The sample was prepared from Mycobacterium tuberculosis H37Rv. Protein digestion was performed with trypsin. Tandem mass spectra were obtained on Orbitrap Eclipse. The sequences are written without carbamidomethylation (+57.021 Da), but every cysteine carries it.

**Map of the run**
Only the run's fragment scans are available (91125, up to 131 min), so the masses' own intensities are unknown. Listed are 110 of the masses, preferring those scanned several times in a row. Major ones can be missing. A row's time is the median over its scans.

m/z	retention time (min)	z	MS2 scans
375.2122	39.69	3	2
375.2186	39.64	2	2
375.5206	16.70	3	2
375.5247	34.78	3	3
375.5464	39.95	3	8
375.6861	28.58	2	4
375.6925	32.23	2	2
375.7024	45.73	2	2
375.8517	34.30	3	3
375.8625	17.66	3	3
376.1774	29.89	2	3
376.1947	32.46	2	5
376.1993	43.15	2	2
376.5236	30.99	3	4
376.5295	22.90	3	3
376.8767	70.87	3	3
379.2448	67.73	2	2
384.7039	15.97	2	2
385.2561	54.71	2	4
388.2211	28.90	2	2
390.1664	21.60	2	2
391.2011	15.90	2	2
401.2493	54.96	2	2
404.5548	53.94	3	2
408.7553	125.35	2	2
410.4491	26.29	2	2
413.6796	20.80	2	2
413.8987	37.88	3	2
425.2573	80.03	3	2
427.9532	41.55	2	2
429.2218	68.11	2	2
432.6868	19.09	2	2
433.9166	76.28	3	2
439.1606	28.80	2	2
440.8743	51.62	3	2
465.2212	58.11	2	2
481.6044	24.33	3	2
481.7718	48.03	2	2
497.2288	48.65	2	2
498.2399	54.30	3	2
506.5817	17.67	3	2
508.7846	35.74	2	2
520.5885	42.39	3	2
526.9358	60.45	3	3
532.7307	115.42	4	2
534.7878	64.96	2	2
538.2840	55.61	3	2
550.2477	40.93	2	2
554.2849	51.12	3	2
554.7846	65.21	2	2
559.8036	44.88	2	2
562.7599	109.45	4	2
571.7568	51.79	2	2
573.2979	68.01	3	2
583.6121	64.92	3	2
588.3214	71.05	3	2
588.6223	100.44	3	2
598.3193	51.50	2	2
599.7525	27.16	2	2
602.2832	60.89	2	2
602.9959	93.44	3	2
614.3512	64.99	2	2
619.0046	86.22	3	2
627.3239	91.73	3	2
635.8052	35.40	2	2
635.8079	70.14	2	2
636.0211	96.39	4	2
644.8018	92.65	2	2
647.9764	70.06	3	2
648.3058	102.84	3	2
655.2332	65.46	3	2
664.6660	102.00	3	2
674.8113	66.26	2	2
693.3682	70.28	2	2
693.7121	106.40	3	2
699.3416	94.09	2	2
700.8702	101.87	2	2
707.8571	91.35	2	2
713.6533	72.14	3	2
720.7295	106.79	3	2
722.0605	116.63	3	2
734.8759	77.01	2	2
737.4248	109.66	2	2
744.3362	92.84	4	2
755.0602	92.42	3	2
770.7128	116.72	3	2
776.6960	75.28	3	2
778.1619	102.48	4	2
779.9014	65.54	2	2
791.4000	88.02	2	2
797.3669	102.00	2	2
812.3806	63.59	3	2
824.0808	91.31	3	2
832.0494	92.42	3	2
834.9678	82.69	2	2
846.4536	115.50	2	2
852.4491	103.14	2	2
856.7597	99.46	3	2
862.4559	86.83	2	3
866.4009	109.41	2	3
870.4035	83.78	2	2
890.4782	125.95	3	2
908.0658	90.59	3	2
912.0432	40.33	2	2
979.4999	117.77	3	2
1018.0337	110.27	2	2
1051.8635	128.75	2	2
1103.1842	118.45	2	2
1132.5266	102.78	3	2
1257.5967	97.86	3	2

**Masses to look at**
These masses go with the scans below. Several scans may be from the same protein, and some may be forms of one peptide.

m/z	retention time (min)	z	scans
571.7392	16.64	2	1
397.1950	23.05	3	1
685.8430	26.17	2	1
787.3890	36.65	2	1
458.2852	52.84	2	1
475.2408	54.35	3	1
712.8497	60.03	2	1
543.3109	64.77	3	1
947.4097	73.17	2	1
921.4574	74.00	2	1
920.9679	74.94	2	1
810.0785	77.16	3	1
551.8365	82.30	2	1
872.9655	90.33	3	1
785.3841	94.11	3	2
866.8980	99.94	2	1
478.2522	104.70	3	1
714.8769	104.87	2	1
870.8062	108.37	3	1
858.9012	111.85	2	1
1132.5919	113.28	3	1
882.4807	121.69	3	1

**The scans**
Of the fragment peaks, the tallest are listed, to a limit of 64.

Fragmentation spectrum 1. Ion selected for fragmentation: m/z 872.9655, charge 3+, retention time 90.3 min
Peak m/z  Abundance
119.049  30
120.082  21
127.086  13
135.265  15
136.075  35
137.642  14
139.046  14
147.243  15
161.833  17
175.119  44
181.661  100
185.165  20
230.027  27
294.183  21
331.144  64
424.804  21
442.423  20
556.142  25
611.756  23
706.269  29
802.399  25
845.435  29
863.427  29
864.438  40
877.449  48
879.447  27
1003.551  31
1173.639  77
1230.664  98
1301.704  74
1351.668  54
Putative IDs: not identified

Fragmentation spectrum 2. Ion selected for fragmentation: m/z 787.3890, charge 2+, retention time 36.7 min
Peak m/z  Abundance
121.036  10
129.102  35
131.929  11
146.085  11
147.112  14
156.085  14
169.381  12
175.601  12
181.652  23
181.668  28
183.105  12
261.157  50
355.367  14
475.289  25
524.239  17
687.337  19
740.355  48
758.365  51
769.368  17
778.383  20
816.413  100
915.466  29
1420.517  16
Putative IDs:
#1 EAEGGSKVPEDTLNK: strong
Source protein: Chaperone protein DnaK (dnaK, P9WMJ9)
Ions assigned: y1-H2O (129.102), y1 (147.112), y2 (261.157), y4 (475.289), y13++ (687.337), b8-H2O (740.355), b8 (758.365), parent-H2O++ (778.383), y7 (816.413), y8 (915.466)

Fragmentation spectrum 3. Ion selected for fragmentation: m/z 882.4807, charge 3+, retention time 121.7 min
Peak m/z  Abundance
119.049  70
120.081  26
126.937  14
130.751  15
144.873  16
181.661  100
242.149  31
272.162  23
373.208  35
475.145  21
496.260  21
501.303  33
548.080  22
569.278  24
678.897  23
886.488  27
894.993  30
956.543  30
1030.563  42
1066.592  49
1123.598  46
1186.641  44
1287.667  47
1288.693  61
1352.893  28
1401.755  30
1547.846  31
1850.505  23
Putative IDs: none found

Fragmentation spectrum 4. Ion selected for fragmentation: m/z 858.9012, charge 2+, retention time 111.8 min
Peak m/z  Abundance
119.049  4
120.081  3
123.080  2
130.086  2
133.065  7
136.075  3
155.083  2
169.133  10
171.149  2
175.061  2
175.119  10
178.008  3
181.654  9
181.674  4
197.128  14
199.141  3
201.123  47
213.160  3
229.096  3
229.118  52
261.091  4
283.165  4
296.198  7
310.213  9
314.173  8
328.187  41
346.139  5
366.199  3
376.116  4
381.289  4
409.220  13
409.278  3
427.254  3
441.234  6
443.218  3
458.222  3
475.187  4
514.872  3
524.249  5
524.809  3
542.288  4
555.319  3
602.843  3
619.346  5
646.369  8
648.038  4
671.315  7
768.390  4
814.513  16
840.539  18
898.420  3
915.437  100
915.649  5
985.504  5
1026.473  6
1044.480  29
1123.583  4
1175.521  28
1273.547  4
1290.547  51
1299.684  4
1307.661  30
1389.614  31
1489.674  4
Putative IDs:
#1 DLVVDMEPFFDAYR: very strong
Source protein: succinate dehydrogenase (sdhB, O53371)
Ions assigned: immonium F (120.081), immonium Y (136.075), y1 (175.119), a2 (201.123), int LV (213.160), b2 (229.118), int ME (261.091), int VVD (314.173), b3 (328.187), int DME (376.116), y3 (409.220), b4 (427.254), y7++ (458.222), int VDME (475.187), y4 (524.249), b5 (542.288), y5 (671.315), y7 (915.437), y8-H2O (1026.473), y8 (1044.480), y9 (1175.521), y10 (1290.547), y11 (1389.614)

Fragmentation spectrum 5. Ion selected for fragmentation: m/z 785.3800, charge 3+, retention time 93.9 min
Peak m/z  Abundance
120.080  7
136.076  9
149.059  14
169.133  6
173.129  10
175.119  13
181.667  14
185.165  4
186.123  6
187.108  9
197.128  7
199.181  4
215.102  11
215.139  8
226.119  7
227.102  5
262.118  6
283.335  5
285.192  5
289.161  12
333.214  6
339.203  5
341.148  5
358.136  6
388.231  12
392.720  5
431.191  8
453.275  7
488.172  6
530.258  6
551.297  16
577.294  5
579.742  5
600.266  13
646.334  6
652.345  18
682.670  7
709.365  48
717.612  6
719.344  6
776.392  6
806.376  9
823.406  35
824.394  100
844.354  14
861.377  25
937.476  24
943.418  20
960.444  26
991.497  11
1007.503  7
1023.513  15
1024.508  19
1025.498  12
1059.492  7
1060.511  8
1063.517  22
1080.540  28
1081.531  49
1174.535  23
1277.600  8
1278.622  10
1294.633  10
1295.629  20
Putative IDs:
#1 LENNEFNVVDVGSLN[Deamidated]GTYVNR: very strong
Source protein: Glycogen accumulation regulator GarA (garA, P9WJA9)
Ions assigned: immonium F (120.080), immonium Y (136.076), y1 (175.119), int VD-CO (187.108), int VD (215.102), a2 (215.139), int FN (262.118), y2 (289.161), int ENN (358.136), y3 (388.231), y4 (551.297), b5 (600.266), y5 (652.345), y6 (709.365), y7-H2O (806.376), y7 (824.394), b7-NH3 (844.354), b7 (861.377), y8 (937.476), b8-NH3 (943.418), b8 (960.444), y9 (1024.508), y10-H2O (1063.517), y10 (1081.531), b10 (1174.535), y12-H2O (1277.600), y12 (1295.629)

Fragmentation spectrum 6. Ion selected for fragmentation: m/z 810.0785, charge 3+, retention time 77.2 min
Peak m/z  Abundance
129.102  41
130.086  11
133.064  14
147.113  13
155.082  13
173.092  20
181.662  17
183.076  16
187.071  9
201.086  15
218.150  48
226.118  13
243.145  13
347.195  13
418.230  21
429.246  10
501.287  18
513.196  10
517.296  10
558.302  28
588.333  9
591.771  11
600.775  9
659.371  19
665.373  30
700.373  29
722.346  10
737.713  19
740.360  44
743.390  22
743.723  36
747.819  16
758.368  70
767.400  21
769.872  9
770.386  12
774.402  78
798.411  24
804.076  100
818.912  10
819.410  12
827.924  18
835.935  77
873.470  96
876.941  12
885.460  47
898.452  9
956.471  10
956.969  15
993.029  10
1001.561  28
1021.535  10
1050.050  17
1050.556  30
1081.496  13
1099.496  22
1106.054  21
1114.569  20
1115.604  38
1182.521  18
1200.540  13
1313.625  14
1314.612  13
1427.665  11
Against scan 2, this peptide measures about 854.45 Da heavier. Shared peaks include that scan's b8 and y1. Shifted by that mass, divided by the ion's charge: that scan's y2 to 1115.604 (y11 here), y13++ to 1114.569 (y22++ here).
Putative IDs:
#1 EAEGGSKVPEDTLNKVDAAVAEAK: very strong
Source protein: Chaperone protein DnaK (dnaK, P9WMJ9)
Ions assigned: y1-H2O (129.102), y1-NH3 (130.086), y1 (147.113), a2 (173.092), b2-H2O (183.076), int EG (187.071), b2 (201.086), y2 (218.150), int NK (243.145), y3 (347.195), y4 (418.230), y10++ (501.287), b6-H2O (513.196), y5 (517.296), y11++ (558.302), y6 (588.333), b12-H2O++ (591.771), b12++ (600.775), y7 (659.371), y13++ (665.373), y21+++ (700.373), b8-H2O (740.360), y22+++ (743.390), y22+++ isotope (743.723), b8 (758.368), b15-NH3++ (769.872), y8 (774.402), parent-H2O+++ (804.076), b16-H2O++ (818.912), b16-NH3++ (819.410), b16++ (827.924), y16++ (835.935), y9 (873.470), y17-NH3++ (876.941), y17++ (885.460), b19++ (956.471), b19++ isotope (956.969), y19++ (993.029), y10 (1001.561), y20++ (1021.535), y21++ (1050.050), y21++ isotope (1050.556), b11-H2O (1081.496), b11 (1099.496), b22++ (1106.054), y22++ (1114.569), y11 (1115.604), b12-H2O (1182.521), b12 (1200.540), b13 (1313.625), b14 (1427.665)

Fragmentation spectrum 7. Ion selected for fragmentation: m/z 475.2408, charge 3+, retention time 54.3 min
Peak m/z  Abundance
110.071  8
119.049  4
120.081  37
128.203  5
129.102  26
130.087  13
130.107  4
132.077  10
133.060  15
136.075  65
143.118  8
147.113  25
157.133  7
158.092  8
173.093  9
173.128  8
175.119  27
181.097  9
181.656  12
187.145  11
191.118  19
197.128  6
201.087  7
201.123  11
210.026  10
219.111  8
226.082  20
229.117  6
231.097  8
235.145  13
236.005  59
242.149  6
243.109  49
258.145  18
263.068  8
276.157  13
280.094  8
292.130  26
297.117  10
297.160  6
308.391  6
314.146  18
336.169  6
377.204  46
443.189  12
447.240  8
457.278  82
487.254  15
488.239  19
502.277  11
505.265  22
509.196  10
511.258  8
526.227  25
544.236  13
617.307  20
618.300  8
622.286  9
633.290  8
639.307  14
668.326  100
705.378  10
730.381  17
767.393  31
Putative IDs:
#1 NQAETLVYQTEK: very strong
Source protein: Chaperone protein DnaK (dnaK, P9WMJ9)
Ions assigned: y1-H2O (129.102), y1-NH3 (130.087), y1-H2O isotope (130.107), immonium Y (136.075), y1 (147.113), int AE-CO (173.093), int AE (201.087), b2-NH3 (226.082), int ET (231.097), b2 (243.109), y2-H2O (258.145), y2 (276.157), int YQ (292.130), b3-NH3 (297.117), b3 (314.146), y3 (377.204), b4 (443.189), y4-H2O (487.254), y4-NH3 (488.239), y4 (505.265), b5-H2O (526.227), b5 (544.236), b6-H2O (639.307), y5 (668.326), y6 (767.393)

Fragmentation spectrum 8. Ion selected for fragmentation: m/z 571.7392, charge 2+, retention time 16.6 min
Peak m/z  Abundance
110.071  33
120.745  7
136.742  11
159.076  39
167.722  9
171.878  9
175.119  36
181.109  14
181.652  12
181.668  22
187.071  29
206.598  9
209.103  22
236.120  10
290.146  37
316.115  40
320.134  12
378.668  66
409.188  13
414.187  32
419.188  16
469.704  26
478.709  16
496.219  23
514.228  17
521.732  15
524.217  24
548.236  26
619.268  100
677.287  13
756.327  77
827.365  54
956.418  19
Putative IDs:
#1 DAEAHAEEDR: very strong
Source protein: Chaperone protein DnaK (dnaK, P9WMJ9)
Ions assigned: immonium H (110.071), a2 (159.076), y1 (175.119), int AH-CO (181.109), b2 (187.071), int AH (209.103), y2 (290.146), b3 (316.115), y6++ (378.668), y7++ (414.187), y3 (419.188), y8-H2O++ (469.704), y8++ (478.709), a5 (496.219), y9++ (514.228), b5 (524.217), y4 (548.236), y5 (619.268), y6 (756.327), y7 (827.365), y8 (956.418)

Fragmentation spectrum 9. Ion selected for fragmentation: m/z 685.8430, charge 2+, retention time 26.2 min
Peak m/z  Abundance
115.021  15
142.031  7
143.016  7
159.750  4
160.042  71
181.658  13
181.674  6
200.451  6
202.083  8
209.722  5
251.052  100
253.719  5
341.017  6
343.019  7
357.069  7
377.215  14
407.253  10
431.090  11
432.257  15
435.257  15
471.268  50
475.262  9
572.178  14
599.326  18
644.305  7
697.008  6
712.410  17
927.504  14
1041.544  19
Putative IDs:
#1 NSQNSQIQPQAR: very strong
Source protein: ATP-dependent Clp protease proteolytic subunit 2 (clpP2, P9WPC3)
Ions assigned: b2 (202.083), y4 (471.268), y5 (599.326), y6 (712.410), y8 (927.504), y9 (1041.544)

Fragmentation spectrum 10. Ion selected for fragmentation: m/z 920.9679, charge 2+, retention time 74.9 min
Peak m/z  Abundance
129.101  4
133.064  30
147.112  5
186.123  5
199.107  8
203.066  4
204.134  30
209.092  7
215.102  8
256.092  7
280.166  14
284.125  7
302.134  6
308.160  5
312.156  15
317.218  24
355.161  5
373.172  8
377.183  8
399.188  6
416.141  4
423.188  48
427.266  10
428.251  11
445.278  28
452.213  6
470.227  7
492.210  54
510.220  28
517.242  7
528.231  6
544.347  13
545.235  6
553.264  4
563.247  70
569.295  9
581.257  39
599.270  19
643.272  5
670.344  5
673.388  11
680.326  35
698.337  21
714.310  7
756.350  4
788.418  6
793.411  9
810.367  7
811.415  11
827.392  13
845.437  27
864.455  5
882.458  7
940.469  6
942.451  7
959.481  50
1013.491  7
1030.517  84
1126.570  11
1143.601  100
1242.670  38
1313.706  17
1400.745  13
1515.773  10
Putative IDs:
#1 EPVDSAVLANGDEVQIGK: very strong
Source protein: Glycogen accumulation regulator GarA (garA, P9WJA9)
Ions assigned: y1-H2O (129.101), y1 (147.112), y2-H2O (186.123), a2 (199.107), int DS (203.066), y2 (204.134), b2-H2O (209.092), int VD (215.102), int VDS-H2O (284.125), int VDS (302.134), b3-H2O (308.160), int PVD (312.156), y3 (317.218), int VDSA (373.172), int PVDS (399.188), int NGDE (416.141), b4-H2O (423.188), y4-H2O (427.266), y4-NH3 (428.251), y4 (445.278), int PVDSA (470.227), b5-H2O (510.220), b5 (528.231), y5 (544.347), int PVDSAV (569.295), b6-H2O (581.257), b6 (599.270), a7 (670.344), y6 (673.388), b7-H2O (680.326), b7 (698.337), y7 (788.418), b8-H2O (793.411), b8 (811.415), y8 (845.437), b9-H2O (864.455), b9 (882.458), y9-NH3 (942.451), y9 (959.481), y10-NH3 (1013.491), y10 (1030.517), y11-NH3 (1126.570), y11 (1143.601), y12 (1242.670), y13 (1313.706), y14 (1400.745), y15 (1515.773)

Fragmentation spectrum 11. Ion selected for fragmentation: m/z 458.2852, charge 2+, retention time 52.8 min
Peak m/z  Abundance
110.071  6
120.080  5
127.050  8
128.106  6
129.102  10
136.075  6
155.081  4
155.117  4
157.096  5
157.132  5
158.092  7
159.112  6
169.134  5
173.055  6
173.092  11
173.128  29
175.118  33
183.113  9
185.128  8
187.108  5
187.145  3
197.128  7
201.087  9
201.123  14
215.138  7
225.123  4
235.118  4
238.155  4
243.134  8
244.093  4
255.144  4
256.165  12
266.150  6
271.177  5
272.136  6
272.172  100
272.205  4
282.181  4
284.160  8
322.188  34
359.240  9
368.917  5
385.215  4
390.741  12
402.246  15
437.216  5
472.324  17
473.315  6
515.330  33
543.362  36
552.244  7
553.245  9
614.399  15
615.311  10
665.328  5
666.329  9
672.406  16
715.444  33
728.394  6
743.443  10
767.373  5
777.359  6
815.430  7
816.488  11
Putative IDs:
#1 VTTVILNR: strong
Ions assigned: y1-NH3 (158.092), a2 (173.128), y1 (175.118), b2-H2O (183.113), b2 (201.123), y2-NH3 (272.136), b3-H2O (284.160), y3-NH3 (385.215), y3 (402.246), y4 (515.330), y5 (614.399), y6 (715.444), y7 (816.488)

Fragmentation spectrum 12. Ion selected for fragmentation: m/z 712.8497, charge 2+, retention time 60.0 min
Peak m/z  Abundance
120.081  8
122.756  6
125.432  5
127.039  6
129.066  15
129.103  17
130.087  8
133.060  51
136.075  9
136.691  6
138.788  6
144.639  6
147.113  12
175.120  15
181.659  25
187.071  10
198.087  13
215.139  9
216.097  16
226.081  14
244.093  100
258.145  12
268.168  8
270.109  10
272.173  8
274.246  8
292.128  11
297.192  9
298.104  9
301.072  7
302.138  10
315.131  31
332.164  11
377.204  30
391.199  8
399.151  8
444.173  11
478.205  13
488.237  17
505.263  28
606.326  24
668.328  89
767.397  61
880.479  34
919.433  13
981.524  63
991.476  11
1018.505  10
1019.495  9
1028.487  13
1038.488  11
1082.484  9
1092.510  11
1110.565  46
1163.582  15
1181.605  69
Against scan 7, the neutral mass is about 0.98 Da heavier. Recurring here: scan 7's y1, y3, y4, y5 and y6. Shifted by that mass: that scan's b2 to 244.093, b3 to 315.131, b4 to 444.173.
Putative IDs:
#1 N[Deamidated]QAETLVYQTEK: moderate
#2 NQ[Deamidated]AETLVYQTEK: very weak
Too few site-determining ions to place the modification firmly.
Source protein: Chaperone protein DnaK (dnaK, P9WMJ9)
Ions assigned (top candidate): y1-H2O (129.103), y1-NH3 (130.087), immonium Y (136.075), y1 (147.113), int TL (215.139), a2 (216.097), b2-H2O (226.081), b2 (244.093), y2-H2O (258.145), int YQ (292.128), b3-NH3 (298.104), int AET (302.138), b3 (315.131), y3 (377.204), int VYQ (391.199), b4 (444.173), y4-NH3 (488.237), y4 (505.263), y5 (668.328), y6 (767.397), y7 (880.479), y8 (981.524), y9 (1110.565), y10-H2O (1163.582), y10 (1181.605)

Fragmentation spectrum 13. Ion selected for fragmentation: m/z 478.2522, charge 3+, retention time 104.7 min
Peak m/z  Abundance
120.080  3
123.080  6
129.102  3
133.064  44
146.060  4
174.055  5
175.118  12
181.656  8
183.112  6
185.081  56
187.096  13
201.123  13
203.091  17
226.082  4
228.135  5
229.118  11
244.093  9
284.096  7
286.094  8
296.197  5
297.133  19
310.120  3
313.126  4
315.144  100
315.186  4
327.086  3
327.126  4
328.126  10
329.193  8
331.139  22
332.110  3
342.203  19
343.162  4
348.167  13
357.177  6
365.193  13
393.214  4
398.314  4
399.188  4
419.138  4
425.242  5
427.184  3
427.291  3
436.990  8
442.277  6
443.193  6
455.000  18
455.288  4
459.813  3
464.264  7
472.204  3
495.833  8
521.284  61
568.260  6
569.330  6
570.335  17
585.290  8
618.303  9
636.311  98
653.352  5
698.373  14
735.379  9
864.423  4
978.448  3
Putative IDs:
#1 LDILNEVDGVW[Trp->Kynurenin]R: strong
Source protein: succinate dehydrogenase (sdhB, O53371)
Ions assigned: y1 (175.118), a2 (201.123), b2 (229.118), b3 (342.203), int NEV (343.162), y2-NH3 (348.167), int LNE (357.177), y2 (365.193), a4 (427.291), b4 (455.288), y3 (464.264), y4 (521.284), b5 (569.330), y5-H2O (618.303), y5 (636.311), b6 (698.373), y6 (735.379), y7 (864.423)

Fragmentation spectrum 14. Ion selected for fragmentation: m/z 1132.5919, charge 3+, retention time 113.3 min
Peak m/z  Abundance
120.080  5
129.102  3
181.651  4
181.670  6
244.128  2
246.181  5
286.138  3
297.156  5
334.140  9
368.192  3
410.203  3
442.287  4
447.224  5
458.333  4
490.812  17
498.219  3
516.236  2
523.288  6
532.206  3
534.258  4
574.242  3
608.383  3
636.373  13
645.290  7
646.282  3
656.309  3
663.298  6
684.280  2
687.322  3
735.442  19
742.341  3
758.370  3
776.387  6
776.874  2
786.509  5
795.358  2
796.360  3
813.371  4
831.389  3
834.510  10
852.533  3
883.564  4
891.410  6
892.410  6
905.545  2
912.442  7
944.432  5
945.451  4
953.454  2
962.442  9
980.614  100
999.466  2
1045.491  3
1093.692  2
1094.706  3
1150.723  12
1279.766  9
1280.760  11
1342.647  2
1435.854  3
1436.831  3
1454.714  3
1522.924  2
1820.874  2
Putative IDs:
#1 ADFLSELDAPAQAGTESAVSGVEGLPPGSALLVVK: strong
Source protein: Glycogen accumulation regulator GarA (garA, P9WJA9)
Ions assigned: immonium F (120.080), y1-H2O (129.102), int VSG (244.128), y2 (246.181), int GVE (286.138), int PAQ (297.156), b3 (334.140), int APAQ (368.192), int PPGSA (410.203), y9++ (442.287), b4 (447.224), y4 (458.333), y10++ (490.812), int PPGSAL (523.288), b5 (534.258), b6-H2O (645.290), b6 (663.298), b7-H2O (758.370), b7 (776.387), y8 (786.509), y9 (883.564), b8 (891.410), b8 isotope (892.410), b9-H2O (944.432), b9 (962.442), y10 (980.614), y11 (1093.692), y12 (1150.723), y13 (1279.766), y13 isotope (1280.760), y15 (1435.854)

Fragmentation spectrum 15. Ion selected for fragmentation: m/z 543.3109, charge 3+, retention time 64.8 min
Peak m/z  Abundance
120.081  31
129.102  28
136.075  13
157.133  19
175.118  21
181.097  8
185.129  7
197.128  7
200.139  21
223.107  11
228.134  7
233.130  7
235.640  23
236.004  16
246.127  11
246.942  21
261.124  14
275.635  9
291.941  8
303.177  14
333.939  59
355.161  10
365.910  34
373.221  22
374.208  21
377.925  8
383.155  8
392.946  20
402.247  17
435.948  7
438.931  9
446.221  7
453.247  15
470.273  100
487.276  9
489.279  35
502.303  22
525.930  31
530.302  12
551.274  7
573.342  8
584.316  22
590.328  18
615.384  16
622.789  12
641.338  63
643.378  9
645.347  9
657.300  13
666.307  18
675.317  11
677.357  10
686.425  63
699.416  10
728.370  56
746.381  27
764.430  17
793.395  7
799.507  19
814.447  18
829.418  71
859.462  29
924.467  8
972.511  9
Putative IDs:
#1 AIKPYLITSGNPPTR: very strong
Source protein: succinate dehydrogenase (sdhB, O53371)
Ions assigned: immonium Y (136.075), a2 (157.133), y1 (175.118), b2 (185.129), b4-NH3++ (197.128), int PY-CO (233.130), y4++ (235.640), int PY (261.124), y3 (373.221), int PYL (374.208), y4-NH3 (453.247), y4 (470.273), int IKPY (502.303), b5 (573.342), y5 (584.316), y6 (641.338), b6 (686.425), y7 (728.370), b7 (799.507), y8 (829.418)
Probable co-eluting peptide: EGDVLVHHPYDSFSTSVQR (4+, m/z 544.01): y2 (303.177), y3 (402.247), y4 (489.279), y5 (590.328), y6 (677.357)

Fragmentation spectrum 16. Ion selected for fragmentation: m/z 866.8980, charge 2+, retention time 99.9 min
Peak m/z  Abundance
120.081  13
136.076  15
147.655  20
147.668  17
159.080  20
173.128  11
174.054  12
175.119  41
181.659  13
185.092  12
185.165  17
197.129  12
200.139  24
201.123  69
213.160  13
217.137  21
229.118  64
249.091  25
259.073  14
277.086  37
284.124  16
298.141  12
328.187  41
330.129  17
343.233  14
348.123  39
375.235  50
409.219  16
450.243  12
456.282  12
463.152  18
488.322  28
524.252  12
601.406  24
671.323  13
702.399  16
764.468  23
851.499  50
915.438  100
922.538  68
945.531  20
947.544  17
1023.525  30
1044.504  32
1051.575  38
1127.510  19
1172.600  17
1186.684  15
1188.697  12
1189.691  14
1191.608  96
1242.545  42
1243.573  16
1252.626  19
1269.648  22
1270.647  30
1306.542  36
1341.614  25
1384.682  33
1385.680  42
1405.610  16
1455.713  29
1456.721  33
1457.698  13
Relative to scan 4, this peptide measures about 15.99 Da heavier. The peaks in common include that scan's b2, b3, y1, y3, y4, y5 and y7. Shifted by that mass: scan 4's y10 to 1306.542, y11 to 1405.610.
Putative IDs:
#1 DLVVDM[Oxidation]EPFFDAYR: very strong
Source protein: succinate dehydrogenase (sdhB, O53371)
Ions assigned: immonium F (120.081), immonium Y (136.076), y1 (175.119), a2 (201.123), b2 (229.118), b3 (328.187), y3 (409.219), y4 (524.252), y5 (671.323), y7 (915.438), y9-CH4SO (1127.510), y10-CH4SO (1242.545), y10 (1306.542), y11-CH4SO (1341.614), y11 (1405.610)

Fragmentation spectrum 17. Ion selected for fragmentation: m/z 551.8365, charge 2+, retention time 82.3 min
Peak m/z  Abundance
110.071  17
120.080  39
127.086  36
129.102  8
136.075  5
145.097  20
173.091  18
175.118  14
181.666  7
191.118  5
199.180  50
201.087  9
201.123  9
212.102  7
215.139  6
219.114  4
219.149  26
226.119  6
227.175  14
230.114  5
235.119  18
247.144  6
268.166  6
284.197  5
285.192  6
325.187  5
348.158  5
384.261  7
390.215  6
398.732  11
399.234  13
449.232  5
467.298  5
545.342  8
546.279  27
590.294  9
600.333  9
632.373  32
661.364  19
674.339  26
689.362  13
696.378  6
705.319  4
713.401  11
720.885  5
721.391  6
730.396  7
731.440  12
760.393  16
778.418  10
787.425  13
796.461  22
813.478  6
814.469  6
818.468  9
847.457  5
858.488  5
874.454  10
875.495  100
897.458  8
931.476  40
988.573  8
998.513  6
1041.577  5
Putative IDs: unidentified

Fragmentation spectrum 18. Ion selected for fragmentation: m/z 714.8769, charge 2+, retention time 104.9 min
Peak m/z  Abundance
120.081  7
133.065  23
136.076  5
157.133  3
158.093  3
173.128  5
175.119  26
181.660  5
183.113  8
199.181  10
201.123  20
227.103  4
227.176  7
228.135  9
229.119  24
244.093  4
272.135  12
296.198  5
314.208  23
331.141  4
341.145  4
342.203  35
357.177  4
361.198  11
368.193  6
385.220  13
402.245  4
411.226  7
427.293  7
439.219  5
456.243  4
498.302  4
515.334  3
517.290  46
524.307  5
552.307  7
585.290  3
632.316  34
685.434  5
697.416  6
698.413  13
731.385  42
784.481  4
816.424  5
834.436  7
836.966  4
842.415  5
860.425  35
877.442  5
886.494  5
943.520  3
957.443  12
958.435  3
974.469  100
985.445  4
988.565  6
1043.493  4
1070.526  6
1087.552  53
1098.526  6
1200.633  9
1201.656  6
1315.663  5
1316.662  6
Against scan 13, the neutral mass is about 4.00 Da lighter. Recurring here: that scan's b2, b3 and y1. Shifted by that mass: scan 13's y2 to 361.198, y4 to 517.290, y5 to 632.316, y6 to 731.385, y7 to 860.425.
Putative IDs:
#1 LDILNEVDGVWR: very strong
Source protein: succinate dehydrogenase (sdhB, O53371)
Ions assigned: y1-NH3 (158.093), y1 (175.119), int IL-CO (199.181), a2 (201.123), int IL (227.176), int LN (228.135), b2 (229.119), int NE (244.093), a3 (314.208), b3 (342.203), int LNE (357.177), y2 (361.198), int DILN (456.243), y4 (517.290), b5-NH3 (552.307), y5 (632.316), y6 (731.385), y7-H2O (842.415), y7 (860.425), y8-NH3 (957.443), y8 (974.469), y9-NH3 (1070.526), y9 (1087.552), y10 (1200.633), y11 (1315.663), y11 isotope (1316.662)

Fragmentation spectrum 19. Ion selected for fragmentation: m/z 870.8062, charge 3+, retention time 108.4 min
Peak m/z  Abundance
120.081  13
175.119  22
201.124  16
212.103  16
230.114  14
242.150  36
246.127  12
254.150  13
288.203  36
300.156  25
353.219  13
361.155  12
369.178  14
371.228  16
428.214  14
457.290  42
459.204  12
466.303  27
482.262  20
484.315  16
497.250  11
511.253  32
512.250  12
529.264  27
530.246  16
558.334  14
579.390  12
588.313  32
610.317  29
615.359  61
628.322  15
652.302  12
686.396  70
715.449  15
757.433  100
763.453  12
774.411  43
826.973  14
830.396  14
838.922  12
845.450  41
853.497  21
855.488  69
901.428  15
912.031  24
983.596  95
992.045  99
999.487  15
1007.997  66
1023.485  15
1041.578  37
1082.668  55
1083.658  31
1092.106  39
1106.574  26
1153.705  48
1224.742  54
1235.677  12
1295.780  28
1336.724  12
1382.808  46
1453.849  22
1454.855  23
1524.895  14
Putative IDs:
#1 ADIQTVCLGQAASAAAVLLAAGTPGKR: very strong
Source protein: ATP-dependent Clp protease proteolytic subunit 2 (clpP2, P9WPC3)
Ions assigned: y1 (175.119), int TV (201.124), int QT-H2O (212.103), int QT (230.114), int IQ (242.150), b3 (300.156), int TVC (361.155), b4 (428.214), y4 (457.290), int CLGQ (459.204), b5-H2O (511.253), b5 (529.264), y5 (558.334), b6-H2O (610.317), y6 (615.359), y7 (686.396), y8 (757.433), y18++ (826.973), y9-NH3 (853.497), y19++ (855.488), y20++ (912.031), y10 (983.596), y21++ (992.045), y22++ (1041.578), y11 (1082.668), y23++ (1092.106), y12 (1153.705), y13 (1224.742), y14 (1295.780), y15 (1382.808), y16 (1453.849), y16 isotope (1454.855), y17 (1524.895)

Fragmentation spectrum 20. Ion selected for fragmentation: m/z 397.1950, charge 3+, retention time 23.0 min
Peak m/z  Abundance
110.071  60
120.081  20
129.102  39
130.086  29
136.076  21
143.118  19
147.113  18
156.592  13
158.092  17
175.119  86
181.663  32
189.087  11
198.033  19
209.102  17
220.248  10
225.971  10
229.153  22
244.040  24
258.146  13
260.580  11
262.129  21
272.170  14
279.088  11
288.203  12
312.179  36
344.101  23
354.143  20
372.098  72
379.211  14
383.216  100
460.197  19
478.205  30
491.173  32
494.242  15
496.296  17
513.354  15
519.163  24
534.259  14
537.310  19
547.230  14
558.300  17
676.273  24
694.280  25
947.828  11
Putative IDs: unidentified

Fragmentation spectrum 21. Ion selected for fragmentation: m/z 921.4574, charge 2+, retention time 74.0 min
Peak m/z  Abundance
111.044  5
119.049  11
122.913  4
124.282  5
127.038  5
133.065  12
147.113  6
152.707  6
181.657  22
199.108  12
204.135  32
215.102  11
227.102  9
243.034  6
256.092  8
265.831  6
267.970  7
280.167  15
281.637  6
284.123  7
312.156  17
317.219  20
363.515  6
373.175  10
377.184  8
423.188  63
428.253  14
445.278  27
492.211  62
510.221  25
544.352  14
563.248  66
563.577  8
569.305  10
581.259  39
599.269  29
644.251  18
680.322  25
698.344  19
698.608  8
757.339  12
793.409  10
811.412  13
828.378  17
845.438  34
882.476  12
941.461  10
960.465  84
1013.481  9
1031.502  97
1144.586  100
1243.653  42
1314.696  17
Against scan 10, this peptide measures about 0.98 Da heavier. Shared peaks include that scan's b6, b7, y1, y2, y3, y4, y5 and y8. Moved by the same mass: that scan's y9 to 960.465, y10 to 1031.502, y11 to 1144.586, y12 to 1243.653, y13 to 1314.696.
Putative IDs:
#1 EPVDSAVLAN[Deamidated]GDEVQIGK: very strong
Source protein: Glycogen accumulation regulator GarA (garA, P9WJA9)
Ions assigned: y1 (147.113), a2 (199.108), y2 (204.135), int VD (215.102), b2 (227.102), int PVD (312.156), y3 (317.219), int VDSA (373.175), b4-H2O (423.188), y4-NH3 (428.253), y4 (445.278), b5-H2O (510.221), y5 (544.352), b6-H2O (581.259), b6 (599.269), b7-H2O (680.322), b7 (698.344), b8-H2O (793.409), y8 (845.438), y9 (960.465), y10 (1031.502), y11 (1144.586), y12 (1243.653), y13 (1314.696)

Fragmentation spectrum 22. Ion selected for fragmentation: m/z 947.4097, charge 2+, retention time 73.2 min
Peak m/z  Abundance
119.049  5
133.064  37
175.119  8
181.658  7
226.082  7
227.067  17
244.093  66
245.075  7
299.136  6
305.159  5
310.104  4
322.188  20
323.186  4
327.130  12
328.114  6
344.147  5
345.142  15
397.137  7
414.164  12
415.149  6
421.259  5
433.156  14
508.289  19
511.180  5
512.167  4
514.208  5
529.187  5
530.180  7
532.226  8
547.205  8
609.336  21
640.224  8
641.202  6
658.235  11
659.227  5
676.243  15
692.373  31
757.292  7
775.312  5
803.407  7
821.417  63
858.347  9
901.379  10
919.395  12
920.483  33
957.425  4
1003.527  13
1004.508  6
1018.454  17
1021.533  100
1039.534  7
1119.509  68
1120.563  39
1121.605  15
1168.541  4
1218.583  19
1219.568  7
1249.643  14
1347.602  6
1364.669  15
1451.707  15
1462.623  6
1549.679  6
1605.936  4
Putative IDs:
#1 DQTSDEVTVET[Phospho]TSVFR: strong
#2 DQTSDEVTVETT[Phospho]SVFR: very weak
Too few site-determining ions to place the modification firmly.
Source protein: Glycogen accumulation regulator GarA (garA, P9WJA9)
Ions assigned (top candidate): y1 (175.119), b2-H2O (226.082), b2-NH3 (227.067), b2 (244.093), int DE (245.075), y2-NH3 (305.159), y2 (322.188), b3-H2O (327.130), b3-NH3 (328.114), int DEV (344.147), b3 (345.142), b4-H2O (414.164), b4-NH3 (415.149), y3 (421.259), int TSDE (433.156), y4 (508.289), int TVET[Phospho] (511.180), b5-H2O (529.187), b5 (547.205), y5 (609.336), b6-H2O (658.235), b6 (676.243), y6-H3PO4 (692.373), b7 (775.312), y7-H3PO4 (821.417), b8-H2O (858.347), y7-H2O (901.379), y7 (919.395), y8-H3PO4 (920.483), b9-H2O (957.425), y8 (1018.454), y9-H3PO4 (1021.533), y9 (1119.509), y10 (1218.583), y11-H3PO4 (1249.643), y12-H3PO4 (1364.669), y13-H3PO4 (1451.707), y13 (1549.679)

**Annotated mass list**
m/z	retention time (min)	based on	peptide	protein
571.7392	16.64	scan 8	DAEAHAEEDR	dnaK
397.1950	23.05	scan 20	not assigned	-
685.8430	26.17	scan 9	NSQNSQIQPQAR	clpP2
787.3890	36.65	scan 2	EAEGGSKVPEDTLNK	dnaK
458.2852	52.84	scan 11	VTTVILNR	-
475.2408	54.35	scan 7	NQAETLVYQTEK	dnaK
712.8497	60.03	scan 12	N[Deamidated]QAETLVYQTEK (site uncertain)	dnaK
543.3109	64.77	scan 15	AIKPYLITSGNPPTR	sdhB
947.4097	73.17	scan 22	DQTSDEVTVET[Phospho]TSVFR (site uncertain)	garA
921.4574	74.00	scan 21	EPVDSAVLAN[Deamidated]GDEVQIGK	garA
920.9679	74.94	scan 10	EPVDSAVLANGDEVQIGK	garA
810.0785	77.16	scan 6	EAEGGSKVPEDTLNKVDAAVAEAK	dnaK
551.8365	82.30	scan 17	not assigned	-
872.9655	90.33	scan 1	not assigned	-
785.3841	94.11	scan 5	LENNEFNVVDVGSLN[Deamidated]GTYVNR	garA
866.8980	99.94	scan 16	DLVVDM[Oxidation]EPFFDAYR	sdhB
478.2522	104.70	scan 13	LDILNEVDGVW[Trp->Kynurenin]R	sdhB
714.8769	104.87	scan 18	LDILNEVDGVWR	sdhB
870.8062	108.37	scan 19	ADIQTVCLGQAASAAAVLLAAGTPGKR	clpP2
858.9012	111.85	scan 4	DLVVDMEPFFDAYR	sdhB
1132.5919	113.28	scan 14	ADFLSELDAPAQAGTESAVSGVEGLPPGSALLVVK	garA
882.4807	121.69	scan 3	not assigned	-

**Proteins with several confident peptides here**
- Scans 2, 6, 7, 8 and 12: 4 peptides of Chaperone protein DnaK (dnaK, P9WMJ9). These scans cover residues 492-501, 511-522 and 529-552 of its 625 residues.
- Scans 4, 13, 15, 16 and 18: 3 peptides of succinate dehydrogenase (sdhB, O53371). These scans cover residues 130-158 and 220-231 of its 263 residues.
- Scans 5, 10, 14, 21 and 22: 4 peptides of Glycogen accumulation regulator GarA (garA, P9WJA9). These scans cover residues 11-61 and 103-141 of its 162 residues.
- Scans 9 and 19: 2 peptides of ATP-dependent Clp protease proteolytic subunit 2 (clpP2, P9WPC3). These scans cover residues 2-13 and 98-124 of its 214 residues.